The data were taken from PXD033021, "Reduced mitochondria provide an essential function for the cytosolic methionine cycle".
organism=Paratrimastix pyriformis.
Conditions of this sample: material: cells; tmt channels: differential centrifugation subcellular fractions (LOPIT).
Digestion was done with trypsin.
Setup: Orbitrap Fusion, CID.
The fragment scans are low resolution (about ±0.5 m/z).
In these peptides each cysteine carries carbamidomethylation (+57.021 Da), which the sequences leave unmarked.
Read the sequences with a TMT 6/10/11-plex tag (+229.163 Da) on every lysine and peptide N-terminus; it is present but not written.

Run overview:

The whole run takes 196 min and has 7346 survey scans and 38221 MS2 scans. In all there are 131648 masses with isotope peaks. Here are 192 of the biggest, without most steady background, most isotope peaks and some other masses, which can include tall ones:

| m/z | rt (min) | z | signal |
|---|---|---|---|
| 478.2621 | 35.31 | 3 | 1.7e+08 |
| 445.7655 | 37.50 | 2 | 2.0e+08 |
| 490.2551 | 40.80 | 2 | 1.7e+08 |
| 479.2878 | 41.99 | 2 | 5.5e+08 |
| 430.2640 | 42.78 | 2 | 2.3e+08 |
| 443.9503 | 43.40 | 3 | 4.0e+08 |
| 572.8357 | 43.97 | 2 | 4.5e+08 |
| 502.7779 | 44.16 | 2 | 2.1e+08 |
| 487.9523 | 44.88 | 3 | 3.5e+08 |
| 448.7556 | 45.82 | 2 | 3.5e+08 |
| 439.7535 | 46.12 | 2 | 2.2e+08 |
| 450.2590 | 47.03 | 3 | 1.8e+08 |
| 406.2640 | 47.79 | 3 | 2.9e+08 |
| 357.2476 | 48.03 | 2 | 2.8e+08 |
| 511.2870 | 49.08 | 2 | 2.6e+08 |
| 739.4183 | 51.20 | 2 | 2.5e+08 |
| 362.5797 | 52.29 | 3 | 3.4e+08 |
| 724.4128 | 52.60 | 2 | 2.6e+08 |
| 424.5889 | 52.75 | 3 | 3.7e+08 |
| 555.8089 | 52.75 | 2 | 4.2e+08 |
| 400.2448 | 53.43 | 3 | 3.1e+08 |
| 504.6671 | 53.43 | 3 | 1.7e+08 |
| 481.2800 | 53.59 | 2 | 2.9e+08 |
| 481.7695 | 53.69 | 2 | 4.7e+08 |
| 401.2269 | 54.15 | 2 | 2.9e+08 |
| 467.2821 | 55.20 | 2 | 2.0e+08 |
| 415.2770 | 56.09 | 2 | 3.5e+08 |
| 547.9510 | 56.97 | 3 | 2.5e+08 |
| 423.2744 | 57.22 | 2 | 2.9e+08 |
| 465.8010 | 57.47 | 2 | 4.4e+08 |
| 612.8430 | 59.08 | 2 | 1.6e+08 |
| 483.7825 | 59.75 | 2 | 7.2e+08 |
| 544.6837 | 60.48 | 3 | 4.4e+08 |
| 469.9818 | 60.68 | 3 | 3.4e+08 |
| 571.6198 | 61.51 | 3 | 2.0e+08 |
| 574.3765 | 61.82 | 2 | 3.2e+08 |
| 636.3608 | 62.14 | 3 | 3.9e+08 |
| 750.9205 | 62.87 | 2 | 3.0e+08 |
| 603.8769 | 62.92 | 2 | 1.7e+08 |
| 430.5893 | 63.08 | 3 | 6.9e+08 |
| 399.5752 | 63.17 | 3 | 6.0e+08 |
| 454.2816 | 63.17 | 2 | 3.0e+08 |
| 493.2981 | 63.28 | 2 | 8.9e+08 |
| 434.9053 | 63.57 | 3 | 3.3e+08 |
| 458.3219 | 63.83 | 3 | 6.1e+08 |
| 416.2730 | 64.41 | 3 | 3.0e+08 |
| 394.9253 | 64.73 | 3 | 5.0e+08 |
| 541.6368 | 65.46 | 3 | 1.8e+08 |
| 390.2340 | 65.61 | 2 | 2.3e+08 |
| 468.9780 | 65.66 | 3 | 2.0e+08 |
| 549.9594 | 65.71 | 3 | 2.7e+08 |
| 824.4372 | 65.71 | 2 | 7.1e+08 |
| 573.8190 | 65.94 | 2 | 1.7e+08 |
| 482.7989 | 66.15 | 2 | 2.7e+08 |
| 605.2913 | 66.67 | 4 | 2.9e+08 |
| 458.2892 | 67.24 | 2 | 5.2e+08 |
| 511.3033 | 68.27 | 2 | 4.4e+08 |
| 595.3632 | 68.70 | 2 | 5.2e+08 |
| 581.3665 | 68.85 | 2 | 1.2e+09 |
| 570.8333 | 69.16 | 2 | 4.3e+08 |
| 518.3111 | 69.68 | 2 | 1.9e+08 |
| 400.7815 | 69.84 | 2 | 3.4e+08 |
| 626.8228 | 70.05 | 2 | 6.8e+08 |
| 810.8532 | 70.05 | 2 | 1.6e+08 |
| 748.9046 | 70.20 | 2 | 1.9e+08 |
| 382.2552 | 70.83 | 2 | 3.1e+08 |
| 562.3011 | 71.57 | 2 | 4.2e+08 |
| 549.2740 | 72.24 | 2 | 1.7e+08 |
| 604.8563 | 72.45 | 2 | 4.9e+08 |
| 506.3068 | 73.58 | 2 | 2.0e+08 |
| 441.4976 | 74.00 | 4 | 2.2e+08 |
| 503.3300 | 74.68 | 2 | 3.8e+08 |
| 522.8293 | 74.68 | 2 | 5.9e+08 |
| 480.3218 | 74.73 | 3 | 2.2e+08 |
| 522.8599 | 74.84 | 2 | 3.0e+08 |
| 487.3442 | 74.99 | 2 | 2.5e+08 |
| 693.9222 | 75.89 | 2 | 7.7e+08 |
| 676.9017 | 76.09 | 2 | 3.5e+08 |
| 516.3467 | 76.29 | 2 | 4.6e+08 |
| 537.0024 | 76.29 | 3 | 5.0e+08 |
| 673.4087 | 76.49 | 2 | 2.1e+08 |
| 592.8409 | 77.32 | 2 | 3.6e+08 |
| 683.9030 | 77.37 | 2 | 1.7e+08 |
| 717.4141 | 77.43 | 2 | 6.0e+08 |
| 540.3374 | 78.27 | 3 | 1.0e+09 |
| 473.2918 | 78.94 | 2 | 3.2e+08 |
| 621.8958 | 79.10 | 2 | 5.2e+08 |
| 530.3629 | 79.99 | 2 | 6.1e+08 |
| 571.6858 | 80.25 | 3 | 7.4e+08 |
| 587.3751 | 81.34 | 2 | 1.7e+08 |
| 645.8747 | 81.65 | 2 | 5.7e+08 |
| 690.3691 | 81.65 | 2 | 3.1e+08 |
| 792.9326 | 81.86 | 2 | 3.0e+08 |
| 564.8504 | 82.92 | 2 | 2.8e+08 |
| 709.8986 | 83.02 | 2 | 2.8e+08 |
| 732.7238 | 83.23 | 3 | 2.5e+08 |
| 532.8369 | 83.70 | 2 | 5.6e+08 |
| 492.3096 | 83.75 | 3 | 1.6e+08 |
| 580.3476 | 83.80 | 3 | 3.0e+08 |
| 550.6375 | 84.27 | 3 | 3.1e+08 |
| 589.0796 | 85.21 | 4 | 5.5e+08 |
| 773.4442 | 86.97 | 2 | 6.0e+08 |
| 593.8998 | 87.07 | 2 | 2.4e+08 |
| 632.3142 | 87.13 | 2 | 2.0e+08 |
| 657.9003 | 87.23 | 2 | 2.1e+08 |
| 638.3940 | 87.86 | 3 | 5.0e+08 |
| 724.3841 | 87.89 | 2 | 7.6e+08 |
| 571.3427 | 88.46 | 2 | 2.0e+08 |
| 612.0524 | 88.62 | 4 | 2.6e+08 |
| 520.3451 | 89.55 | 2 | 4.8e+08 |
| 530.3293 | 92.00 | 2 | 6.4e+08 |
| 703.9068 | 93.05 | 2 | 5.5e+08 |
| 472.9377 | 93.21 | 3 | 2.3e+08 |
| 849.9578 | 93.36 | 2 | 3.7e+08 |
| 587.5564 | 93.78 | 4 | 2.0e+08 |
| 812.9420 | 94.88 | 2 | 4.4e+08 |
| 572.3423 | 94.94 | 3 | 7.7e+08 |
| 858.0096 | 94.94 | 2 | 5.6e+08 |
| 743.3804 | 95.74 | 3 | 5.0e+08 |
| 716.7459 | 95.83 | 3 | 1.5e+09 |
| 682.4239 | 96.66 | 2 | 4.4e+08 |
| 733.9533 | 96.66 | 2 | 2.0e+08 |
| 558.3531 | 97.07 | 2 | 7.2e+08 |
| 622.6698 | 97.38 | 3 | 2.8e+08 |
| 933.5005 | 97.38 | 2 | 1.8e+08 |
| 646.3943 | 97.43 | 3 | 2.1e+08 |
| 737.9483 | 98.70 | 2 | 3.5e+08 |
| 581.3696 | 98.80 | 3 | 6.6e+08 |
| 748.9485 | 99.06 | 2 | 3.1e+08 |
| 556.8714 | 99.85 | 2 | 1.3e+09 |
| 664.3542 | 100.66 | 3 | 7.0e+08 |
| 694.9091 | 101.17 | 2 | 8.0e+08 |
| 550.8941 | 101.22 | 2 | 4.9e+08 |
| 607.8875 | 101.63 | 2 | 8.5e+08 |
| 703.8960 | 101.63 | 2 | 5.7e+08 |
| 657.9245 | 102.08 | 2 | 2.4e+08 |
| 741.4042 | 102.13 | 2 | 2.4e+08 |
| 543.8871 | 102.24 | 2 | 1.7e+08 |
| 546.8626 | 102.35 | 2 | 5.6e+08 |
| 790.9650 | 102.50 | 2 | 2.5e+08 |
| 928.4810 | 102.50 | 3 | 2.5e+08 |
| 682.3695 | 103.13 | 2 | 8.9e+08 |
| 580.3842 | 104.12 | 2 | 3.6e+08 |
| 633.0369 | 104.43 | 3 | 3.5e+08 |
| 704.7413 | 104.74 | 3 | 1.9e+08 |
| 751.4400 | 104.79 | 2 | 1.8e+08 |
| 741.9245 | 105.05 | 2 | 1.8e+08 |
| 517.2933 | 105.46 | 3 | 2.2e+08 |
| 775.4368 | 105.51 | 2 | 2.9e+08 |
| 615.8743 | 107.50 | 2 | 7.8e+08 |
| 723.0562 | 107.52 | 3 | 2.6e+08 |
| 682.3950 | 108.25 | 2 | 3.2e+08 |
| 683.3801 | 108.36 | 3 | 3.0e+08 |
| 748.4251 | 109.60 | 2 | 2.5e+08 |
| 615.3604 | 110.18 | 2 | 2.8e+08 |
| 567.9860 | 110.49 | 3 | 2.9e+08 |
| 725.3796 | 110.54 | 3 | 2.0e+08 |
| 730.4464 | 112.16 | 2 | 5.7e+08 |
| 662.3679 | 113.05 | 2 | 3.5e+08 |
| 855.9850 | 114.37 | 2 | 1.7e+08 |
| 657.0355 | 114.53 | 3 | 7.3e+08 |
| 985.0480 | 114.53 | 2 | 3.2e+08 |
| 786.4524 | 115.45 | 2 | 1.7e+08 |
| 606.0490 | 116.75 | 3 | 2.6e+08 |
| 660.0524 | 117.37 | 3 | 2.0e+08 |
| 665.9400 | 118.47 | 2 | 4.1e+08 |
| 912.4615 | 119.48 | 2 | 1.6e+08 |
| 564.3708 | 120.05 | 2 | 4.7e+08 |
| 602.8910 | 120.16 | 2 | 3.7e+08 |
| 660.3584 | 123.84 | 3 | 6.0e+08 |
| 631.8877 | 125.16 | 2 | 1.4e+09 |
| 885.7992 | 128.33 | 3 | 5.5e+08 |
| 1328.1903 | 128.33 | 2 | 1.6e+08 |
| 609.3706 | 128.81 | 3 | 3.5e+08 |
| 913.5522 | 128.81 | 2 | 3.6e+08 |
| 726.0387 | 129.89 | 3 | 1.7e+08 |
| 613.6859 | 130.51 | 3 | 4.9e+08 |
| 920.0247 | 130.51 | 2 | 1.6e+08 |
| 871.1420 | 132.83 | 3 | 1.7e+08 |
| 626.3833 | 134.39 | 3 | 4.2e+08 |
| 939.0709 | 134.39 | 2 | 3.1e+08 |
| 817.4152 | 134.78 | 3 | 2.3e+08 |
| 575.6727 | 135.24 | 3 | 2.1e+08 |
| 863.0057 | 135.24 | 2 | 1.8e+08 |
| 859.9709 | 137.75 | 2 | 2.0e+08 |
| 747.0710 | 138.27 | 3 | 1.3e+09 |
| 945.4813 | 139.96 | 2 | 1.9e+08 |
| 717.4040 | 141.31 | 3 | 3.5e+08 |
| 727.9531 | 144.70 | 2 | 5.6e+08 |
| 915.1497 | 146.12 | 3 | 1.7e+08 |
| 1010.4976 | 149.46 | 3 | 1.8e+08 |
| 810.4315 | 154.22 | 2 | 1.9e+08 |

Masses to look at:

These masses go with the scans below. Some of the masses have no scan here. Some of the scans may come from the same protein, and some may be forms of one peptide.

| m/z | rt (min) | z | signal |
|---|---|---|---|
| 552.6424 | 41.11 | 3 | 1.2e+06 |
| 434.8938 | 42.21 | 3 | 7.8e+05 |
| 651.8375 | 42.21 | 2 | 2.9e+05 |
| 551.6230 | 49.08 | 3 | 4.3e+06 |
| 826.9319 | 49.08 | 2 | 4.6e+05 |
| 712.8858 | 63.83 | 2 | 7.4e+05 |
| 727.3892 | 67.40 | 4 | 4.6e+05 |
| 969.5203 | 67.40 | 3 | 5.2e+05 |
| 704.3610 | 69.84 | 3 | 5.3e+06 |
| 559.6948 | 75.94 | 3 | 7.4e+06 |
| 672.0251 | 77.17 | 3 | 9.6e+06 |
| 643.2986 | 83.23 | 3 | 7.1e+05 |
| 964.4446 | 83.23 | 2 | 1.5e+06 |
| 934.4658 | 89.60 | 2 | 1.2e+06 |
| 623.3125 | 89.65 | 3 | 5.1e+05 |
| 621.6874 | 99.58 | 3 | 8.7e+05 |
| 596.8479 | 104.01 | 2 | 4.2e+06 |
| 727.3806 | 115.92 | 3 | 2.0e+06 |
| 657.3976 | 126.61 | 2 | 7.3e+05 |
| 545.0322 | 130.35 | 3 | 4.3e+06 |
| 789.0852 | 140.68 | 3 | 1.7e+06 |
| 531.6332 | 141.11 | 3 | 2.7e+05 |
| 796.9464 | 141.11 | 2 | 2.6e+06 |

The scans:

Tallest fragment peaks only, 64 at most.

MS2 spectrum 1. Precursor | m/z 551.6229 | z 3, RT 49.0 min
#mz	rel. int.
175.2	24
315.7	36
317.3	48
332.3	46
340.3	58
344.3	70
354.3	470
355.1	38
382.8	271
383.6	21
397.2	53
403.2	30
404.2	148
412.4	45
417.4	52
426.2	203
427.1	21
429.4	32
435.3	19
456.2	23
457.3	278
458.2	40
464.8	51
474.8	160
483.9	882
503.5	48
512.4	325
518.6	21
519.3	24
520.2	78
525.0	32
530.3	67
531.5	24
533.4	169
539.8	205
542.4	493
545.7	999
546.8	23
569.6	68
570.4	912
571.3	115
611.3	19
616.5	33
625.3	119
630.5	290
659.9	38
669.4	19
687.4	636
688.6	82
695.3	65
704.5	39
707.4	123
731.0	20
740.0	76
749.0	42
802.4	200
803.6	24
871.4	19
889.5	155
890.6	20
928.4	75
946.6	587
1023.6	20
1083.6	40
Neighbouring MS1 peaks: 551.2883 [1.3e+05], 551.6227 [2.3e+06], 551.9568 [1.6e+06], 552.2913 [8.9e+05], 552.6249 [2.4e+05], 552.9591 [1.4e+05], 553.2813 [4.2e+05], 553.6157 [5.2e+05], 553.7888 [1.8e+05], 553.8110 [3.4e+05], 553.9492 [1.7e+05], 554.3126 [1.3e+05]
Candidates, best first:
  NLIHGSDGPESAAR (0.99)
Assignments: 175.2 is y1; 315.7 is y6++; 317.3 is y3; 354.3 is b4++; 382.8 is b5++; 404.2 is y4; 426.2 is b6++; 429.4 is a2; 457.3 is b2; 458.2 is b2 isotope; 464.8 is y10-H2O++; 474.8 is b7-H2O++; 483.9 is b7++; 512.4 is b8++; 533.4 is y5; 542.4 is y11++ or a3; 545.7 is parent-H2O+++; 570.4 is b3; 571.3 is b3 isotope; 625.3 is b10++; 630.5 is y6; 687.4 is y7; 704.5 is b12++; 707.4 is b4; 740.0 is b13++; 802.4 is y8; 889.5 is y9; 890.6 is y9 isotope; 946.6 is y10; 1023.6 is b8; 1083.6 is y11

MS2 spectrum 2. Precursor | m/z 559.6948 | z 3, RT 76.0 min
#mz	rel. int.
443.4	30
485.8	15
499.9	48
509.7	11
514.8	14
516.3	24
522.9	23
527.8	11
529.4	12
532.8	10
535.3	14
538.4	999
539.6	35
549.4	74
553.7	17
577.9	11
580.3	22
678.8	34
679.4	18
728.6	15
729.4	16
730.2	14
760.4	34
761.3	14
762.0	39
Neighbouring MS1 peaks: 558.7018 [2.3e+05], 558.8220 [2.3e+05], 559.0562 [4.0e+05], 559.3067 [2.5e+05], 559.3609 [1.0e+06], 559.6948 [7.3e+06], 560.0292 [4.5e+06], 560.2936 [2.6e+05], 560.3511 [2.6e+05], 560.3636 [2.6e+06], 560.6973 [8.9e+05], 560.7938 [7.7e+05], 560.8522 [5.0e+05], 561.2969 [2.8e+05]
Candidates, best first:
  KGLQLVGM[Oxidation]K (0.90)
Assignments: 443.4 is b4++; 499.9 is b5++; 549.4 is b6++; 580.3 is y3

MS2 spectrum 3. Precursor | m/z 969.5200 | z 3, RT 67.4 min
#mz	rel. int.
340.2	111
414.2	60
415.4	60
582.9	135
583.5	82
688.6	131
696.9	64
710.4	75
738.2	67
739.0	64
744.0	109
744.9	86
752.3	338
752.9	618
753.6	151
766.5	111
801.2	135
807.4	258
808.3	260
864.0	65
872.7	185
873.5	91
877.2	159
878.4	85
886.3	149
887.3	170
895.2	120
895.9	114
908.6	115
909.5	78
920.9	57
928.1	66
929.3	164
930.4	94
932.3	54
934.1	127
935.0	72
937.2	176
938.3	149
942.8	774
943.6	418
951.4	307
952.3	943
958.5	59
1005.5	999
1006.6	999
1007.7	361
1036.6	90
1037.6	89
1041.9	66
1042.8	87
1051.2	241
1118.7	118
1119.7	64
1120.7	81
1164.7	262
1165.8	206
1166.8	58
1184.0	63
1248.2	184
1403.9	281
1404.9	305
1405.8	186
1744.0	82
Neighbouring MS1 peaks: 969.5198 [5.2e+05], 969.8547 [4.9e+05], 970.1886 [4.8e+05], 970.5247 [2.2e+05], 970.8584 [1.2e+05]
Candidates, best first:
  ATVHQAAQQPNQPSTIPTPPAQPAAR (0.90)
Assignments: 414.2 is y4; 582.9 is b9++; 688.6 is b11++; 710.4 is y7; 752.3 is b12++; 766.5 is b5 or y15++; 801.2 is b13++; 807.4 is y8; 895.2 is b15++; 908.6 is y9 or b7; 942.8 is b16-H2O++; 951.4 is b16++; 1005.5 is y10; 1036.6 is b8; 1118.7 is y11; 1119.7 is y11 isotope; 1164.7 is b9; 1165.8 is b9 isotope; 1403.9 is y14; 1404.9 is y14 isotope

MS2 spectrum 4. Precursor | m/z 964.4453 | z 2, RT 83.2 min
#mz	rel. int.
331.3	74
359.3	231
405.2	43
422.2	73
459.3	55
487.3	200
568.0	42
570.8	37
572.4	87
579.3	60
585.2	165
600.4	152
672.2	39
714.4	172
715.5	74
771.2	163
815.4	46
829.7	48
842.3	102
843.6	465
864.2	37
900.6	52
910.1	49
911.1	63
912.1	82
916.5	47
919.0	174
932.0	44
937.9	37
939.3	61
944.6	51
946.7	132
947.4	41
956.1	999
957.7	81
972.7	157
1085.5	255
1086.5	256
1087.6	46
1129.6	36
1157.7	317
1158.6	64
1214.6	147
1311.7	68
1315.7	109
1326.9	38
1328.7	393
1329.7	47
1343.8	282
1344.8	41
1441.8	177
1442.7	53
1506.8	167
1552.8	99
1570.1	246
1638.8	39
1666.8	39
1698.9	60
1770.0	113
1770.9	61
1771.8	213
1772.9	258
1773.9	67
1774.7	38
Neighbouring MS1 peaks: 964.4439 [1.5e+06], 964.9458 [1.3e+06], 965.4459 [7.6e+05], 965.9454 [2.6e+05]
Candidates, best first:
  EQLNEENAWYCSR (0.99)
Assignments: 331.3 is a1; 359.3 is b1; 405.2 is y3-NH3; 422.2 is y3; 459.3 is a2; 487.3 is b2; 572.4 is a3; 585.2 is y4; 600.4 is b3; 714.4 is b4; 715.5 is b4 isotope; 771.2 is y5; 815.4 is a5; 842.3 is y6; 843.6 is b5; 944.6 is a6; 972.7 is b6; 1085.5 is y8; 1086.5 is b7; 1087.6 is b7 isotope; 1129.6 is a8; 1157.7 is b8; 1158.6 is b8 isotope; 1214.6 is y9; 1311.7 is y10-NH3; 1315.7 is a9; 1326.9 is b9-NH3; 1328.7 is y10; 1329.7 is y10 isotope; 1343.8 is b9; 1344.8 is b9 isotope; 1441.8 is y11; 1442.7 is y11 isotope; 1506.8 is b10; 1552.8 is y12-NH3; 1638.8 is a11; 1666.8 is b11

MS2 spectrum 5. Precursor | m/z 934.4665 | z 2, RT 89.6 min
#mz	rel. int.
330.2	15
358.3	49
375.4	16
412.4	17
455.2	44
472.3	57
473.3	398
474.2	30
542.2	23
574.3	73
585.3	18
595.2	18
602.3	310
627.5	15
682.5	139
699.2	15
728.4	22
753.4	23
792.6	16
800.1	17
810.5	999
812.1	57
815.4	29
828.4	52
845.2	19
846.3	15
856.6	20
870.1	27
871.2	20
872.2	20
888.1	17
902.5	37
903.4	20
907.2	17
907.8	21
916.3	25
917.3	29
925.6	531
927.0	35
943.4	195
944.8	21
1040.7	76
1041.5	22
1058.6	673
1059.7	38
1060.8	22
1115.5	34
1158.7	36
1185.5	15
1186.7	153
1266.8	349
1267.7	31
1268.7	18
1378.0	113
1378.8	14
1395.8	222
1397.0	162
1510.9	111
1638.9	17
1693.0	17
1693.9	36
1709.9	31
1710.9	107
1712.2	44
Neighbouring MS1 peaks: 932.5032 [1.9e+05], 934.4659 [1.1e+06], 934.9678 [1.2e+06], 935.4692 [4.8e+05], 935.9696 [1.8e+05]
Candidates, best first:
  QDEPEDDGAPLPSLR (0.99)
Assignments: 375.4 is y3; 472.3 is y4; 473.3 is b2; 474.2 is b2 isotope; 574.3 is a3; 602.3 is b3; 682.5 is y6 or b4-NH3; 753.4 is y7; 810.5 is y8; 828.4 is b5; 907.8 is y9-H2O; 943.4 is b6; 1058.6 is b7; 1059.7 is b7 isotope; 1115.5 is b8; 1158.7 is a9; 1186.7 is b9; 1266.8 is y12; 1267.7 is y12 isotope; 1395.8 is y13; 1397.0 is y13 isotope; 1510.9 is y14; 1693.9 is b14

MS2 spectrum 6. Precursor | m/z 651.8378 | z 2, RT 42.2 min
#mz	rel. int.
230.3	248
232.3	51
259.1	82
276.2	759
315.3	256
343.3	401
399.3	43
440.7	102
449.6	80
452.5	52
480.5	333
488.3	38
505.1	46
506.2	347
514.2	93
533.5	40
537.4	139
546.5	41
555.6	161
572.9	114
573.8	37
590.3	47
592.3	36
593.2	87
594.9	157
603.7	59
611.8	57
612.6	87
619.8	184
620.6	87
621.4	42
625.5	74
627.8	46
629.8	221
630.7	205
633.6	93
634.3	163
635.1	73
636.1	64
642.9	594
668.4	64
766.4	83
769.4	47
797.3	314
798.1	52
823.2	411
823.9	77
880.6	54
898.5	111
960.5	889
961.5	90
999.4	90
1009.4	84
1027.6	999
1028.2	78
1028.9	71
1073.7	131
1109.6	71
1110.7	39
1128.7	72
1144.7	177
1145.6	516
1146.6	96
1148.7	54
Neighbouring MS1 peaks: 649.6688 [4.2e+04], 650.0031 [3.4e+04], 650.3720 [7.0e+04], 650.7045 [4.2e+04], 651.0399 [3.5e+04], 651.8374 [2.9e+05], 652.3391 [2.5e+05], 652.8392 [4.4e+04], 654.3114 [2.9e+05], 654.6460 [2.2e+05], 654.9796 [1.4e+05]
Candidates, best first:
  LHGMETETR (0.99)
Assignments: 259.1 is y2-NH3; 276.2 is y2; 315.3 is a1; 343.3 is b1; 399.3 is b5++; 452.5 is a2; 480.5 is b2; 488.3 is y4-H2O; 506.2 is y4; 537.4 is b3; 642.9 is parent-H2O++; 668.4 is b4; 766.4 is y6; 797.3 is b5; 823.2 is y7; 880.6 is b6-H2O; 898.5 is b6; 960.5 is y8; 961.5 is y8 isotope; 1027.6 is b7; 1128.7 is b8

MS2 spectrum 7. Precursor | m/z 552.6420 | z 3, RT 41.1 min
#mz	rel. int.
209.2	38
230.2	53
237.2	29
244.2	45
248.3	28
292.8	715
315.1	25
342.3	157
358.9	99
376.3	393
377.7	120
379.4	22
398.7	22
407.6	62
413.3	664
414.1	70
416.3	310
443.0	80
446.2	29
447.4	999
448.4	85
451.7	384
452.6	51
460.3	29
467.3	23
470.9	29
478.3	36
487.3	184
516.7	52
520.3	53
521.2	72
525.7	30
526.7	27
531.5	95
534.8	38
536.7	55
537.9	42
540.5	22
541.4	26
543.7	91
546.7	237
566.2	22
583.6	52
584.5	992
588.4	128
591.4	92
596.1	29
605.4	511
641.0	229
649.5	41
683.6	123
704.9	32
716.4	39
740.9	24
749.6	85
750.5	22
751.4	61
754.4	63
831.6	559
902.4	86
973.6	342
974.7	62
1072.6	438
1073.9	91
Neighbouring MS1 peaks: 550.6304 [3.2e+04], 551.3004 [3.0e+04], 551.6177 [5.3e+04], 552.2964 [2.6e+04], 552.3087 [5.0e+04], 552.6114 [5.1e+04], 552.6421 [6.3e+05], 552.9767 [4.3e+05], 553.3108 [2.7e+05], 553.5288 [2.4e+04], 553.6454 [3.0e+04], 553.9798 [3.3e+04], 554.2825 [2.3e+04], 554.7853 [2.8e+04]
Candidates, best first:
  ETQQDAAVHAK (0.99)
Assignments: 292.8 is y3++; 342.3 is y4++; 358.9 is b4++; 376.3 is y1; 377.7 is y5++; 413.3 is y6++; 416.3 is b5++; 443.0 is b6-H2O++; 447.4 is y2; 448.4 is y2 isotope; 451.7 is b6++; 460.3 is b2; 470.9 is y7++; 478.3 is b7-H2O++; 487.3 is b7++; 534.8 is y8++; 546.7 is parent-H2O+++; 584.5 is y3; 588.4 is b3; 605.4 is b9++; 649.5 is y10++; 683.6 is y4; 716.4 is b4; 831.6 is b5; 902.4 is b6; 973.6 is b7; 974.7 is b7 isotope; 1072.6 is b8

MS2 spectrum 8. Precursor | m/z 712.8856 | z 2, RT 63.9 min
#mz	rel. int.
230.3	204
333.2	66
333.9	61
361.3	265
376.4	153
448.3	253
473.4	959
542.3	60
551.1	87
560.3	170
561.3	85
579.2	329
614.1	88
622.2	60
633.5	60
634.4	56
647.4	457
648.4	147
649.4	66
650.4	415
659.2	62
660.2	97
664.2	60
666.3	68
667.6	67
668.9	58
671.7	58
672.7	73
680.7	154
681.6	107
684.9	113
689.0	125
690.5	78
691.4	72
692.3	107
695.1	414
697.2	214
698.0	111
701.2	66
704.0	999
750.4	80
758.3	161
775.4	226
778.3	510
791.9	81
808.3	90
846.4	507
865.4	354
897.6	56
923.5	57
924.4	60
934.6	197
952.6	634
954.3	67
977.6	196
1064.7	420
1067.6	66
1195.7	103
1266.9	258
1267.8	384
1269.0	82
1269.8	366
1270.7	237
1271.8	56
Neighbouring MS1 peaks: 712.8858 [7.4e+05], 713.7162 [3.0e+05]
Candidates, best first:
  MSMAQSSPK (0.99)
Assignments: 333.2 is a1; 361.3 is b1; 376.4 is y1; 448.3 is b2; 473.4 is y2; 542.3 is y3-H2O; 560.3 is y3; 579.2 is b3; 647.4 is y4; 648.4 is y4 isotope; 650.4 is b4; 704.0 is parent-H2O++; 750.4 is a5; 775.4 is y5; 778.3 is b5; 846.4 is y6; 865.4 is b6; 924.4 is a7; 934.6 is b7-H2O; 952.6 is b7; 977.6 is y7; 1064.7 is y8

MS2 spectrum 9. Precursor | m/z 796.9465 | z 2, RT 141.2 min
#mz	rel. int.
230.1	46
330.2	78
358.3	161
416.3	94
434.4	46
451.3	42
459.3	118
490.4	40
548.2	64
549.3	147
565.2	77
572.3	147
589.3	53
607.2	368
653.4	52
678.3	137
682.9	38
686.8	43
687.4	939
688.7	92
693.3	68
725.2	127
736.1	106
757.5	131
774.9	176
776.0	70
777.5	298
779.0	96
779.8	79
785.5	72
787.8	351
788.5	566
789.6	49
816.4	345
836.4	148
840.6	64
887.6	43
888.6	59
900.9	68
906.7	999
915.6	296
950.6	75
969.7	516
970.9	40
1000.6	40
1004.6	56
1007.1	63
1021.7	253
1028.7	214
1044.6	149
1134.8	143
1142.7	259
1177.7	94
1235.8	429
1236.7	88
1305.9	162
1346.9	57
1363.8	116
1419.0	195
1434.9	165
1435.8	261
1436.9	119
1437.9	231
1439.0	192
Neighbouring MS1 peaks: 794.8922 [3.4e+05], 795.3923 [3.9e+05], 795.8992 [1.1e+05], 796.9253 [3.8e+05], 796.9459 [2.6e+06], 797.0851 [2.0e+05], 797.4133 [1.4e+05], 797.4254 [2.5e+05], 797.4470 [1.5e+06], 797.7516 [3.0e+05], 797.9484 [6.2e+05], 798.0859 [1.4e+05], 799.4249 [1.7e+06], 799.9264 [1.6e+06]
Candidates, best first:
  QTLDEVLNYLR (0.99)
Assignments: 330.2 is a1; 358.3 is b1; 434.4 is y3-NH3; 451.3 is y3; 459.3 is b2; 565.2 is y4; 572.3 is b3; 678.3 is y5; 687.4 is b4; 777.5 is y6; 787.8 is parent-H2O++; 816.4 is b5; 887.6 is a6; 888.6 is y7-H2O; 906.7 is y7; 915.6 is b6; 1004.6 is y8-NH3; 1021.7 is y8; 1028.7 is b7; 1134.8 is y9; 1142.7 is b8; 1235.8 is y10; 1236.7 is y10 isotope; 1305.9 is b9; 1419.0 is b10

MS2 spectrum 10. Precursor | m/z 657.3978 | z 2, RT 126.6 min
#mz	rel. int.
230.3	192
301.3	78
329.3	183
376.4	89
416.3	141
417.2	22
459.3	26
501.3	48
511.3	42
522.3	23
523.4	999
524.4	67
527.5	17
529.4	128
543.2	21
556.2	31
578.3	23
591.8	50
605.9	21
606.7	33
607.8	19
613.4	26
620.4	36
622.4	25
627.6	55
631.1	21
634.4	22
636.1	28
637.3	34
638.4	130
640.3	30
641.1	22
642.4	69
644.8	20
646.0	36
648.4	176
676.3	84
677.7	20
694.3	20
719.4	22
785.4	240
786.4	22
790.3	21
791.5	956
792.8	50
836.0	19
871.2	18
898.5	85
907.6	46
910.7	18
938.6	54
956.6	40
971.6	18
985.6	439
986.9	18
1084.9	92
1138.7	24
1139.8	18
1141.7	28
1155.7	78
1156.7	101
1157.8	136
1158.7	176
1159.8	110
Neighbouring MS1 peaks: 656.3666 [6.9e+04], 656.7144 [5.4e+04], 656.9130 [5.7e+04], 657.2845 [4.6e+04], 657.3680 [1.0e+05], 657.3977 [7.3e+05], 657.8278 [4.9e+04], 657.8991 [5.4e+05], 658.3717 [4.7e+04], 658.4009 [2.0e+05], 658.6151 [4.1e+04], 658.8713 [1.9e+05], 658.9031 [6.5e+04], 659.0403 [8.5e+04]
Candidates, best first:
  VSIFDFK (0.99)
Assignments: 301.3 is a1; 329.3 is b1; 376.4 is y1; 416.3 is b2; 417.2 is b2 isotope; 501.3 is a3; 511.3 is b3-H2O; 523.4 is y2; 524.4 is y2 isotope; 529.4 is b3; 620.4 is y3-H2O; 638.4 is y3; 648.4 is parent-H2O++; 676.3 is b4; 785.4 is y4; 786.4 is y4 isotope; 791.5 is b5; 898.5 is y5; 938.6 is b6; 985.6 is y6

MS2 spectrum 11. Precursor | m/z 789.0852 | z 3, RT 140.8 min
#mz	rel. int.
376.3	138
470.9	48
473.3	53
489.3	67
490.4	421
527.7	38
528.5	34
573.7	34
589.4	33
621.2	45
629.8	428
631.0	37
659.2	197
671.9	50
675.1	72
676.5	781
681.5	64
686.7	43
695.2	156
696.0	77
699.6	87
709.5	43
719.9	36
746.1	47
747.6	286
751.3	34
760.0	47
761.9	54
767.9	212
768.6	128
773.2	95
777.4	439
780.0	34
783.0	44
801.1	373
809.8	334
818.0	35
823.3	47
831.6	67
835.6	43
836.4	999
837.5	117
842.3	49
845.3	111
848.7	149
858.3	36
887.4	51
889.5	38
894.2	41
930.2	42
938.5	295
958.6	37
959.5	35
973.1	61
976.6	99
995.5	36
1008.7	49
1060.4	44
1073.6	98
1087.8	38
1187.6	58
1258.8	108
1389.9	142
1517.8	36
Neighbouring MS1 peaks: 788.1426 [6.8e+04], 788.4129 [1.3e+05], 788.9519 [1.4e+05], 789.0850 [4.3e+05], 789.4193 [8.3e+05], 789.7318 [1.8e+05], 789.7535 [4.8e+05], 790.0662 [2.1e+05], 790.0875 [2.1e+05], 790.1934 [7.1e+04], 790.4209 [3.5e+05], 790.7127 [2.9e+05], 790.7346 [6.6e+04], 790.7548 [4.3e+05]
Candidates, best first:
  GLLGESTWNAMQTAWNK (0.99)
Assignments: 376.3 is y1; 473.3 is y2-NH3; 490.4 is y2; 629.8 is b10++; 676.5 is y3; 681.5 is b5-H2O; 695.2 is b11++; 699.6 is b5; 747.6 is y4; 768.6 is b6-H2O; 801.1 is b13-H2O++; 809.8 is b13++; 831.6 is y5-NH3; 836.4 is b14-H2O++; 845.3 is b14++; 848.7 is y5; 938.5 is b15++; 958.6 is y6-H2O; 976.6 is y6; 1073.6 is b8; 1187.6 is b9; 1258.8 is b10; 1389.9 is b11; 1517.8 is b12

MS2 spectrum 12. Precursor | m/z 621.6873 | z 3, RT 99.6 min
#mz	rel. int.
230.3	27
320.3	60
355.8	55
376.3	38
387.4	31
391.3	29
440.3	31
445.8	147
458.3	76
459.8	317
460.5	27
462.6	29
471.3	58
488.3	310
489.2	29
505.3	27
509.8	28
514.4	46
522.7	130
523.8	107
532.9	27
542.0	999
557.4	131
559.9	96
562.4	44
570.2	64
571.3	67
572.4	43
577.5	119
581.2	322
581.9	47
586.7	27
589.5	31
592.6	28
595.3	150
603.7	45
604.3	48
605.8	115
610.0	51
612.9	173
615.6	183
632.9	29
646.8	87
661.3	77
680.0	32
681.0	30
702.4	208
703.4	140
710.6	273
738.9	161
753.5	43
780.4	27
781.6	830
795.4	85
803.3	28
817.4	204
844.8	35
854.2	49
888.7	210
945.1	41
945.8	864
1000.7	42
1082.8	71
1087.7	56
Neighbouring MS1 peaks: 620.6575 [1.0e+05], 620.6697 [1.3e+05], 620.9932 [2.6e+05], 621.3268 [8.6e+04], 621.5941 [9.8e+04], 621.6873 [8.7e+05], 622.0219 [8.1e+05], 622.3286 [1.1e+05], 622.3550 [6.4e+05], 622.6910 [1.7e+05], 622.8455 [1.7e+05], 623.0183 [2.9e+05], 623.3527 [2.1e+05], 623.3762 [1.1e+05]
Candidates, best first:
  ALGAPAAHGADMIALVR (0.99)
Assignments: 387.4 is y3; 458.3 is y4; 459.8 is b8++; 488.3 is b9++; 542.0 is y10++; 577.5 is y11++; 581.2 is b11++; 612.9 is y12++; 646.8 is b12++; 702.4 is y6; 710.6 is b6; 738.9 is b14++; 781.6 is b7; 795.4 is b15++; 817.4 is y7; 888.7 is y8; 945.8 is y9; 1082.8 is y10

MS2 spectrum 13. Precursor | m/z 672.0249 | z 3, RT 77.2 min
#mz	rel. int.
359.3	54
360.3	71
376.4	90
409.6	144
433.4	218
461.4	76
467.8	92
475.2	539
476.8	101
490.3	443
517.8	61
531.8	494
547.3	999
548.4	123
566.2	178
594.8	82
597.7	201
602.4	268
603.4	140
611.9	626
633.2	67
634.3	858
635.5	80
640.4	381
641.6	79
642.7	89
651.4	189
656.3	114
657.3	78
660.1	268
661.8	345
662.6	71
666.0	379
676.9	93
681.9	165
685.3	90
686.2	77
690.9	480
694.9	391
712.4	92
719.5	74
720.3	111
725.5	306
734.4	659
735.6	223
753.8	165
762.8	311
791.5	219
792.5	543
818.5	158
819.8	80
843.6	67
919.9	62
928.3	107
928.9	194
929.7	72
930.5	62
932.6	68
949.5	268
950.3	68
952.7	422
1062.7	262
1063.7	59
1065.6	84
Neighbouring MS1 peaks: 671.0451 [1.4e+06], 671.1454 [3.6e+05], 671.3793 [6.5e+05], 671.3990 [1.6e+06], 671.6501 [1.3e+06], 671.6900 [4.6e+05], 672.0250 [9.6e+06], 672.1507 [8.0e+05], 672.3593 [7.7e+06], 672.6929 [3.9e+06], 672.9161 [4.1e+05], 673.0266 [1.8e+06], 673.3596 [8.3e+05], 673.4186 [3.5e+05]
Candidates, best first:
  RGEFVMICGTSGGGK (0.99)
Assignments: 360.3 is b4++; 376.4 is y1; 433.4 is y2; 467.8 is y8-H2O++; 475.2 is b6++; 476.8 is y8++; 490.3 is y3; 531.8 is b7++; 547.3 is y4; 548.4 is y4 isotope; 611.9 is b8++; 634.3 is y5; 635.5 is y5 isotope; 640.4 is b9++; 666.0 is parent-H2O+++; 681.9 is b10-H2O++; 690.9 is b10++; 719.5 is b4; 725.5 is b11-H2O++; 734.4 is b11++; 762.8 is b12++; 791.5 is b13++; 792.5 is y7; 818.5 is b5; 819.8 is b14++; 932.6 is b6-NH3; 949.5 is b6; 950.3 is b6 isotope; 1062.7 is b7; 1063.7 is b7 isotope; 1065.6 is y9

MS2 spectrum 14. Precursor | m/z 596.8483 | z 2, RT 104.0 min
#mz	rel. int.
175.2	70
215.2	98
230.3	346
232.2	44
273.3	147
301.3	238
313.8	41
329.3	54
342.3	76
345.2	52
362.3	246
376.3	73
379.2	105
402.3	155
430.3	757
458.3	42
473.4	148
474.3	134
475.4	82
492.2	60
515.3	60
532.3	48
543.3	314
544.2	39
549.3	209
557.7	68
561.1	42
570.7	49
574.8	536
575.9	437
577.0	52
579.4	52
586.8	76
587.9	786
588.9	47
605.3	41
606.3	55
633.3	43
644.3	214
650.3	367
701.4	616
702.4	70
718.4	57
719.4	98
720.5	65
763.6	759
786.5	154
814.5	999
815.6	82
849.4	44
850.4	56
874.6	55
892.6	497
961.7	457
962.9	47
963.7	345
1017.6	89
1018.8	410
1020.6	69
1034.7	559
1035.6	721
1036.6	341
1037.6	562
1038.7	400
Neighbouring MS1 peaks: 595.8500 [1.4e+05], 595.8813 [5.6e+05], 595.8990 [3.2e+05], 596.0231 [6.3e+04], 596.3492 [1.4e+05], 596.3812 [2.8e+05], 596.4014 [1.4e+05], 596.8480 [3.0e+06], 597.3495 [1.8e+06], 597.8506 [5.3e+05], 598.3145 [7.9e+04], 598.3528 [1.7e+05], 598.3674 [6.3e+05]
Candidates, best first:
  AEITGLFGR (0.99)
Assignments: 175.2 is y1; 215.2 is y2-NH3; 232.2 is y2; 273.3 is a1; 301.3 is b1; 362.3 is y3-NH3; 379.2 is y3; 402.3 is a2; 430.3 is b2; 492.2 is y4; 515.3 is a3; 532.3 is y5-NH3; 543.3 is b3; 544.2 is b3 isotope; 549.3 is y5; 587.9 is parent-H2O++; 644.3 is b4; 650.3 is y6; 701.4 is b5; 702.4 is b5 isotope; 763.6 is y7; 786.5 is a6; 814.5 is b6; 815.6 is b6 isotope; 874.6 is y8-H2O; 892.6 is y8; 961.7 is b7; 1018.8 is b8

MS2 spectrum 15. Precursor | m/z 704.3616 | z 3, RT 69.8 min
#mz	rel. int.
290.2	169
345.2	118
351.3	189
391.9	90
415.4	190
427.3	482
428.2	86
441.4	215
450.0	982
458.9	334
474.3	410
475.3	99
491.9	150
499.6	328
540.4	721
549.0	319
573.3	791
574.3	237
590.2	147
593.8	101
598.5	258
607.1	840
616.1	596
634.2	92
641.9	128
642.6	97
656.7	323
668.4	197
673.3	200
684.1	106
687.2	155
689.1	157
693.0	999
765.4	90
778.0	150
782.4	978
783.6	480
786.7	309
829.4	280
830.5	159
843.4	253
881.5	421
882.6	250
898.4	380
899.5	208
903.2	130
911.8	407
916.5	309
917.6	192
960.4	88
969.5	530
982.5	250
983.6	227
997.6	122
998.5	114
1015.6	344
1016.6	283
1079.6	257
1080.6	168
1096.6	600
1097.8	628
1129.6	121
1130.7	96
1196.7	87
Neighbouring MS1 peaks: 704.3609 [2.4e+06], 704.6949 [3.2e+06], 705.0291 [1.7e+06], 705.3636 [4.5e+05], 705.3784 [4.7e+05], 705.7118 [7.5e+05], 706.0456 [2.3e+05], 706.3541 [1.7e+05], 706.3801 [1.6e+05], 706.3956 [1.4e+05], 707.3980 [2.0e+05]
Candidates, best first:
  DEVQQSVNTVNQLHDR (0.99)
Assignments: 290.2 is y2; 345.2 is b1; 391.9 is y6++; 427.3 is y3; 428.2 is y3 isotope; 441.4 is y7++; 474.3 is b2; 475.3 is b2 isotope; 491.9 is y8++; 540.4 is y4; 549.0 is y9++; 573.3 is b3; 574.3 is b3 isotope; 598.5 is y10++; 616.1 is b9++; 641.9 is y11++; 668.4 is y5; 765.4 is y6-NH3; 782.4 is y6; 783.6 is y6 isotope; 786.7 is b12++; 829.4 is b5; 830.5 is b5 isotope; 881.5 is y7; 882.6 is y7 isotope; 911.8 is b14++; 916.5 is b6; 917.6 is b6 isotope; 982.5 is y8; 997.6 is b7-H2O; 1015.6 is b7; 1016.6 is b7 isotope; 1079.6 is y9-NH3; 1080.6 is y9-NH3 isotope; 1096.6 is y9; 1129.6 is b8; 1130.7 is b8 isotope

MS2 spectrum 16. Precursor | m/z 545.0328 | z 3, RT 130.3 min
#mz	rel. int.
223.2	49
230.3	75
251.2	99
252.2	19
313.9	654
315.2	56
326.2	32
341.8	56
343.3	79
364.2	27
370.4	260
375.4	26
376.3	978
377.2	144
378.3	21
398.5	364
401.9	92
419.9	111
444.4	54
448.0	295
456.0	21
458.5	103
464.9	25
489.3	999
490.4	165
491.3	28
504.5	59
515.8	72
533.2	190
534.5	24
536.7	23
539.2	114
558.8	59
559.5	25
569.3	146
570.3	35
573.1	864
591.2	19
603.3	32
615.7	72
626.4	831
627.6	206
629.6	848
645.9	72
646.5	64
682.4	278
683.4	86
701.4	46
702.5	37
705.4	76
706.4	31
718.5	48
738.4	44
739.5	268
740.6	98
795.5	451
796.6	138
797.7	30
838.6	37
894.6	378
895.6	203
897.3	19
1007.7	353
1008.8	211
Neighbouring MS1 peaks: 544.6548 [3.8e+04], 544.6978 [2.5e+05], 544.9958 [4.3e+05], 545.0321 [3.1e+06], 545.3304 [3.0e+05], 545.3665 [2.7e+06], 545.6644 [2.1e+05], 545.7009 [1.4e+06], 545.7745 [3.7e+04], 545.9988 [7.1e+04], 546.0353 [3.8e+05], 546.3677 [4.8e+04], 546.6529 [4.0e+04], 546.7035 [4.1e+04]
Candidates, best first:
  LPEILVIHLK (0.99)
Assignments: 313.9 is y3++; 315.2 is a1; 343.3 is b1; 370.4 is y4++; 376.3 is y1; 377.2 is y1 isotope; 398.5 is b5++; 419.9 is y5++; 448.0 is b6++; 489.3 is y2; 490.4 is y2 isotope; 504.5 is b7++; 533.2 is y7++; 539.2 is parent-H2O+++; 569.3 is b3; 570.3 is b3 isotope; 573.1 is b8++; 626.4 is y3; 627.6 is y3 isotope; 629.6 is b9++; 645.9 is y9++; 682.4 is b4; 683.4 is b4 isotope; 739.5 is y4; 740.6 is y4 isotope; 795.5 is b5; 796.6 is b5 isotope; 838.6 is y5; 894.6 is b6; 895.6 is b6 isotope; 1007.7 is b7; 1008.8 is b7 isotope

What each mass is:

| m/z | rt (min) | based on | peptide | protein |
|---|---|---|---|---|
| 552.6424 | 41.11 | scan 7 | ETQQDAAVHAK | Syntaxin 10 L homeolog (A0ABQ8UV35) |
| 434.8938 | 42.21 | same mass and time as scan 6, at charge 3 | LHGMETETR | Meiosis-specific nuclear structural protein 1 (A0ABQ8UR29) |
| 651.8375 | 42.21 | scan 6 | LHGMETETR | Meiosis-specific nuclear structural protein 1 (A0ABQ8UR29) |
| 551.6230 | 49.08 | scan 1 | NLIHGSDGPESAAR | Nucleoside diphosphate kinase (A0ABQ8UFF2) |
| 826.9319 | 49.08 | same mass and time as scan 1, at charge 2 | NLIHGSDGPESAAR | Nucleoside diphosphate kinase (A0ABQ8UFF2) |
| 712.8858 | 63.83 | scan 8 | MSMAQSSPK | VPS13-like middle region domain-containing protein (A0ABQ8UDX8) |
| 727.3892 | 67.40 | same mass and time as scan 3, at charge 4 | ATVHQAAQQPNQPSTIPTPPAQPAAR | Uncharacterized protein (A0ABQ8UB89) |
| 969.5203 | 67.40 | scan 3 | ATVHQAAQQPNQPSTIPTPPAQPAAR | Uncharacterized protein (A0ABQ8UB89) |
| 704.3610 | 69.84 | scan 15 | DEVQQSVNTVNQLHDR | Syntaxin 10 L homeolog (A0ABQ8UV35) |
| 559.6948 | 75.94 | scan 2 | KGLQLVGM[Oxidation]K | Nucleoside diphosphate kinase (A0ABQ8UFF2) |
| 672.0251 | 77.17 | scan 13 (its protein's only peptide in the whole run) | RGEFVMICGTSGGGK | ABC transporter H family member 2 (A0ABQ8UHH4) (rests on one peptide) |
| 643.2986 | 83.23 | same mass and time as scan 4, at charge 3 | EQLNEENAWYCSR | ubiquitinyl hydrolase 1 (A0ABQ8UNC9) |
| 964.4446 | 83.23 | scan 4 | EQLNEENAWYCSR | ubiquitinyl hydrolase 1 (A0ABQ8UNC9) |
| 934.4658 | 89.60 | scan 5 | QDEPEDDGAPLPSLR | Meiosis-specific nuclear structural protein 1 (A0ABQ8UR29) |
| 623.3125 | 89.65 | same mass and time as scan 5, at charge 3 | QDEPEDDGAPLPSLR | Meiosis-specific nuclear structural protein 1 (A0ABQ8UR29) |
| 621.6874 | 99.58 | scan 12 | ALGAPAAHGADMIALVR | Protein kinase domain-containing protein (A0ABQ8UB73) |
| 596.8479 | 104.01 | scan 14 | AEITGLFGR | VPS13-like middle region domain-containing protein (A0ABQ8UDX8) |
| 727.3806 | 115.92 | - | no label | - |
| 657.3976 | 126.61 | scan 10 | VSIFDFK | Protein kinase domain-containing protein (A0ABQ8UB73) |
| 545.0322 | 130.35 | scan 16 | LPEILVIHLK | ubiquitinyl hydrolase 1 (A0ABQ8UNC9) |
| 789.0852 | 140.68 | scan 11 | GLLGESTWNAMQTAWNK | Uncharacterized protein (A0ABQ8UB89) |
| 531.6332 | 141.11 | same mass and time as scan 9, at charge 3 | QTLDEVLNYLR | VPS13-like middle region domain-containing protein (A0ABQ8UDX8) |
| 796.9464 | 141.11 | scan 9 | QTLDEVLNYLR | VPS13-like middle region domain-containing protein (A0ABQ8UDX8) |

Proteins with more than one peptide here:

- Scans 1 and 2: 2 peptides of Nucleoside diphosphate kinase (PAPYR_7437, A0ABQ8UFF2). These scans cover residues 43-51 and 127-140 of its 166 residues.
- Scans 3 and 11: 2 peptides of Uncharacterized protein (PAPYR_8131, A0ABQ8UB89). These scans cover residues 59-84 and 196-212 of its 218 residues.
- Scans 4 and 16: 2 peptides of ubiquitinyl hydrolase 1 (PAPYR_5347, A0ABQ8UNC9). These scans cover residues 829-841 and 857-866 of its 1055 residues.
- Scans 5 and 6: 2 peptides of Meiosis-specific nuclear structural protein 1 (PAPYR_3544, A0ABQ8UR29). These scans cover residues 28-36 and 488-502 of its 609 residues.
- Scans 7 and 15: 2 peptides of Syntaxin 10 L homeolog (PAPYR_1045, A0ABQ8UV35). These scans cover residues 78-93 and 169-179 of its 306 residues.
- Scans 8, 9 and 14: 3 peptides of VPS13-like middle region domain-containing protein (PAPYR_8520, A0ABQ8UDX8). These scans cover residues 149-157, 418-426 and 506-516 of its 1712 residues.
- Scans 10 and 12: 2 peptides of Protein kinase domain-containing protein (PAPYR_8193, A0ABQ8UB73). These scans cover residues 36-42 and 176-192 of its 432 residues.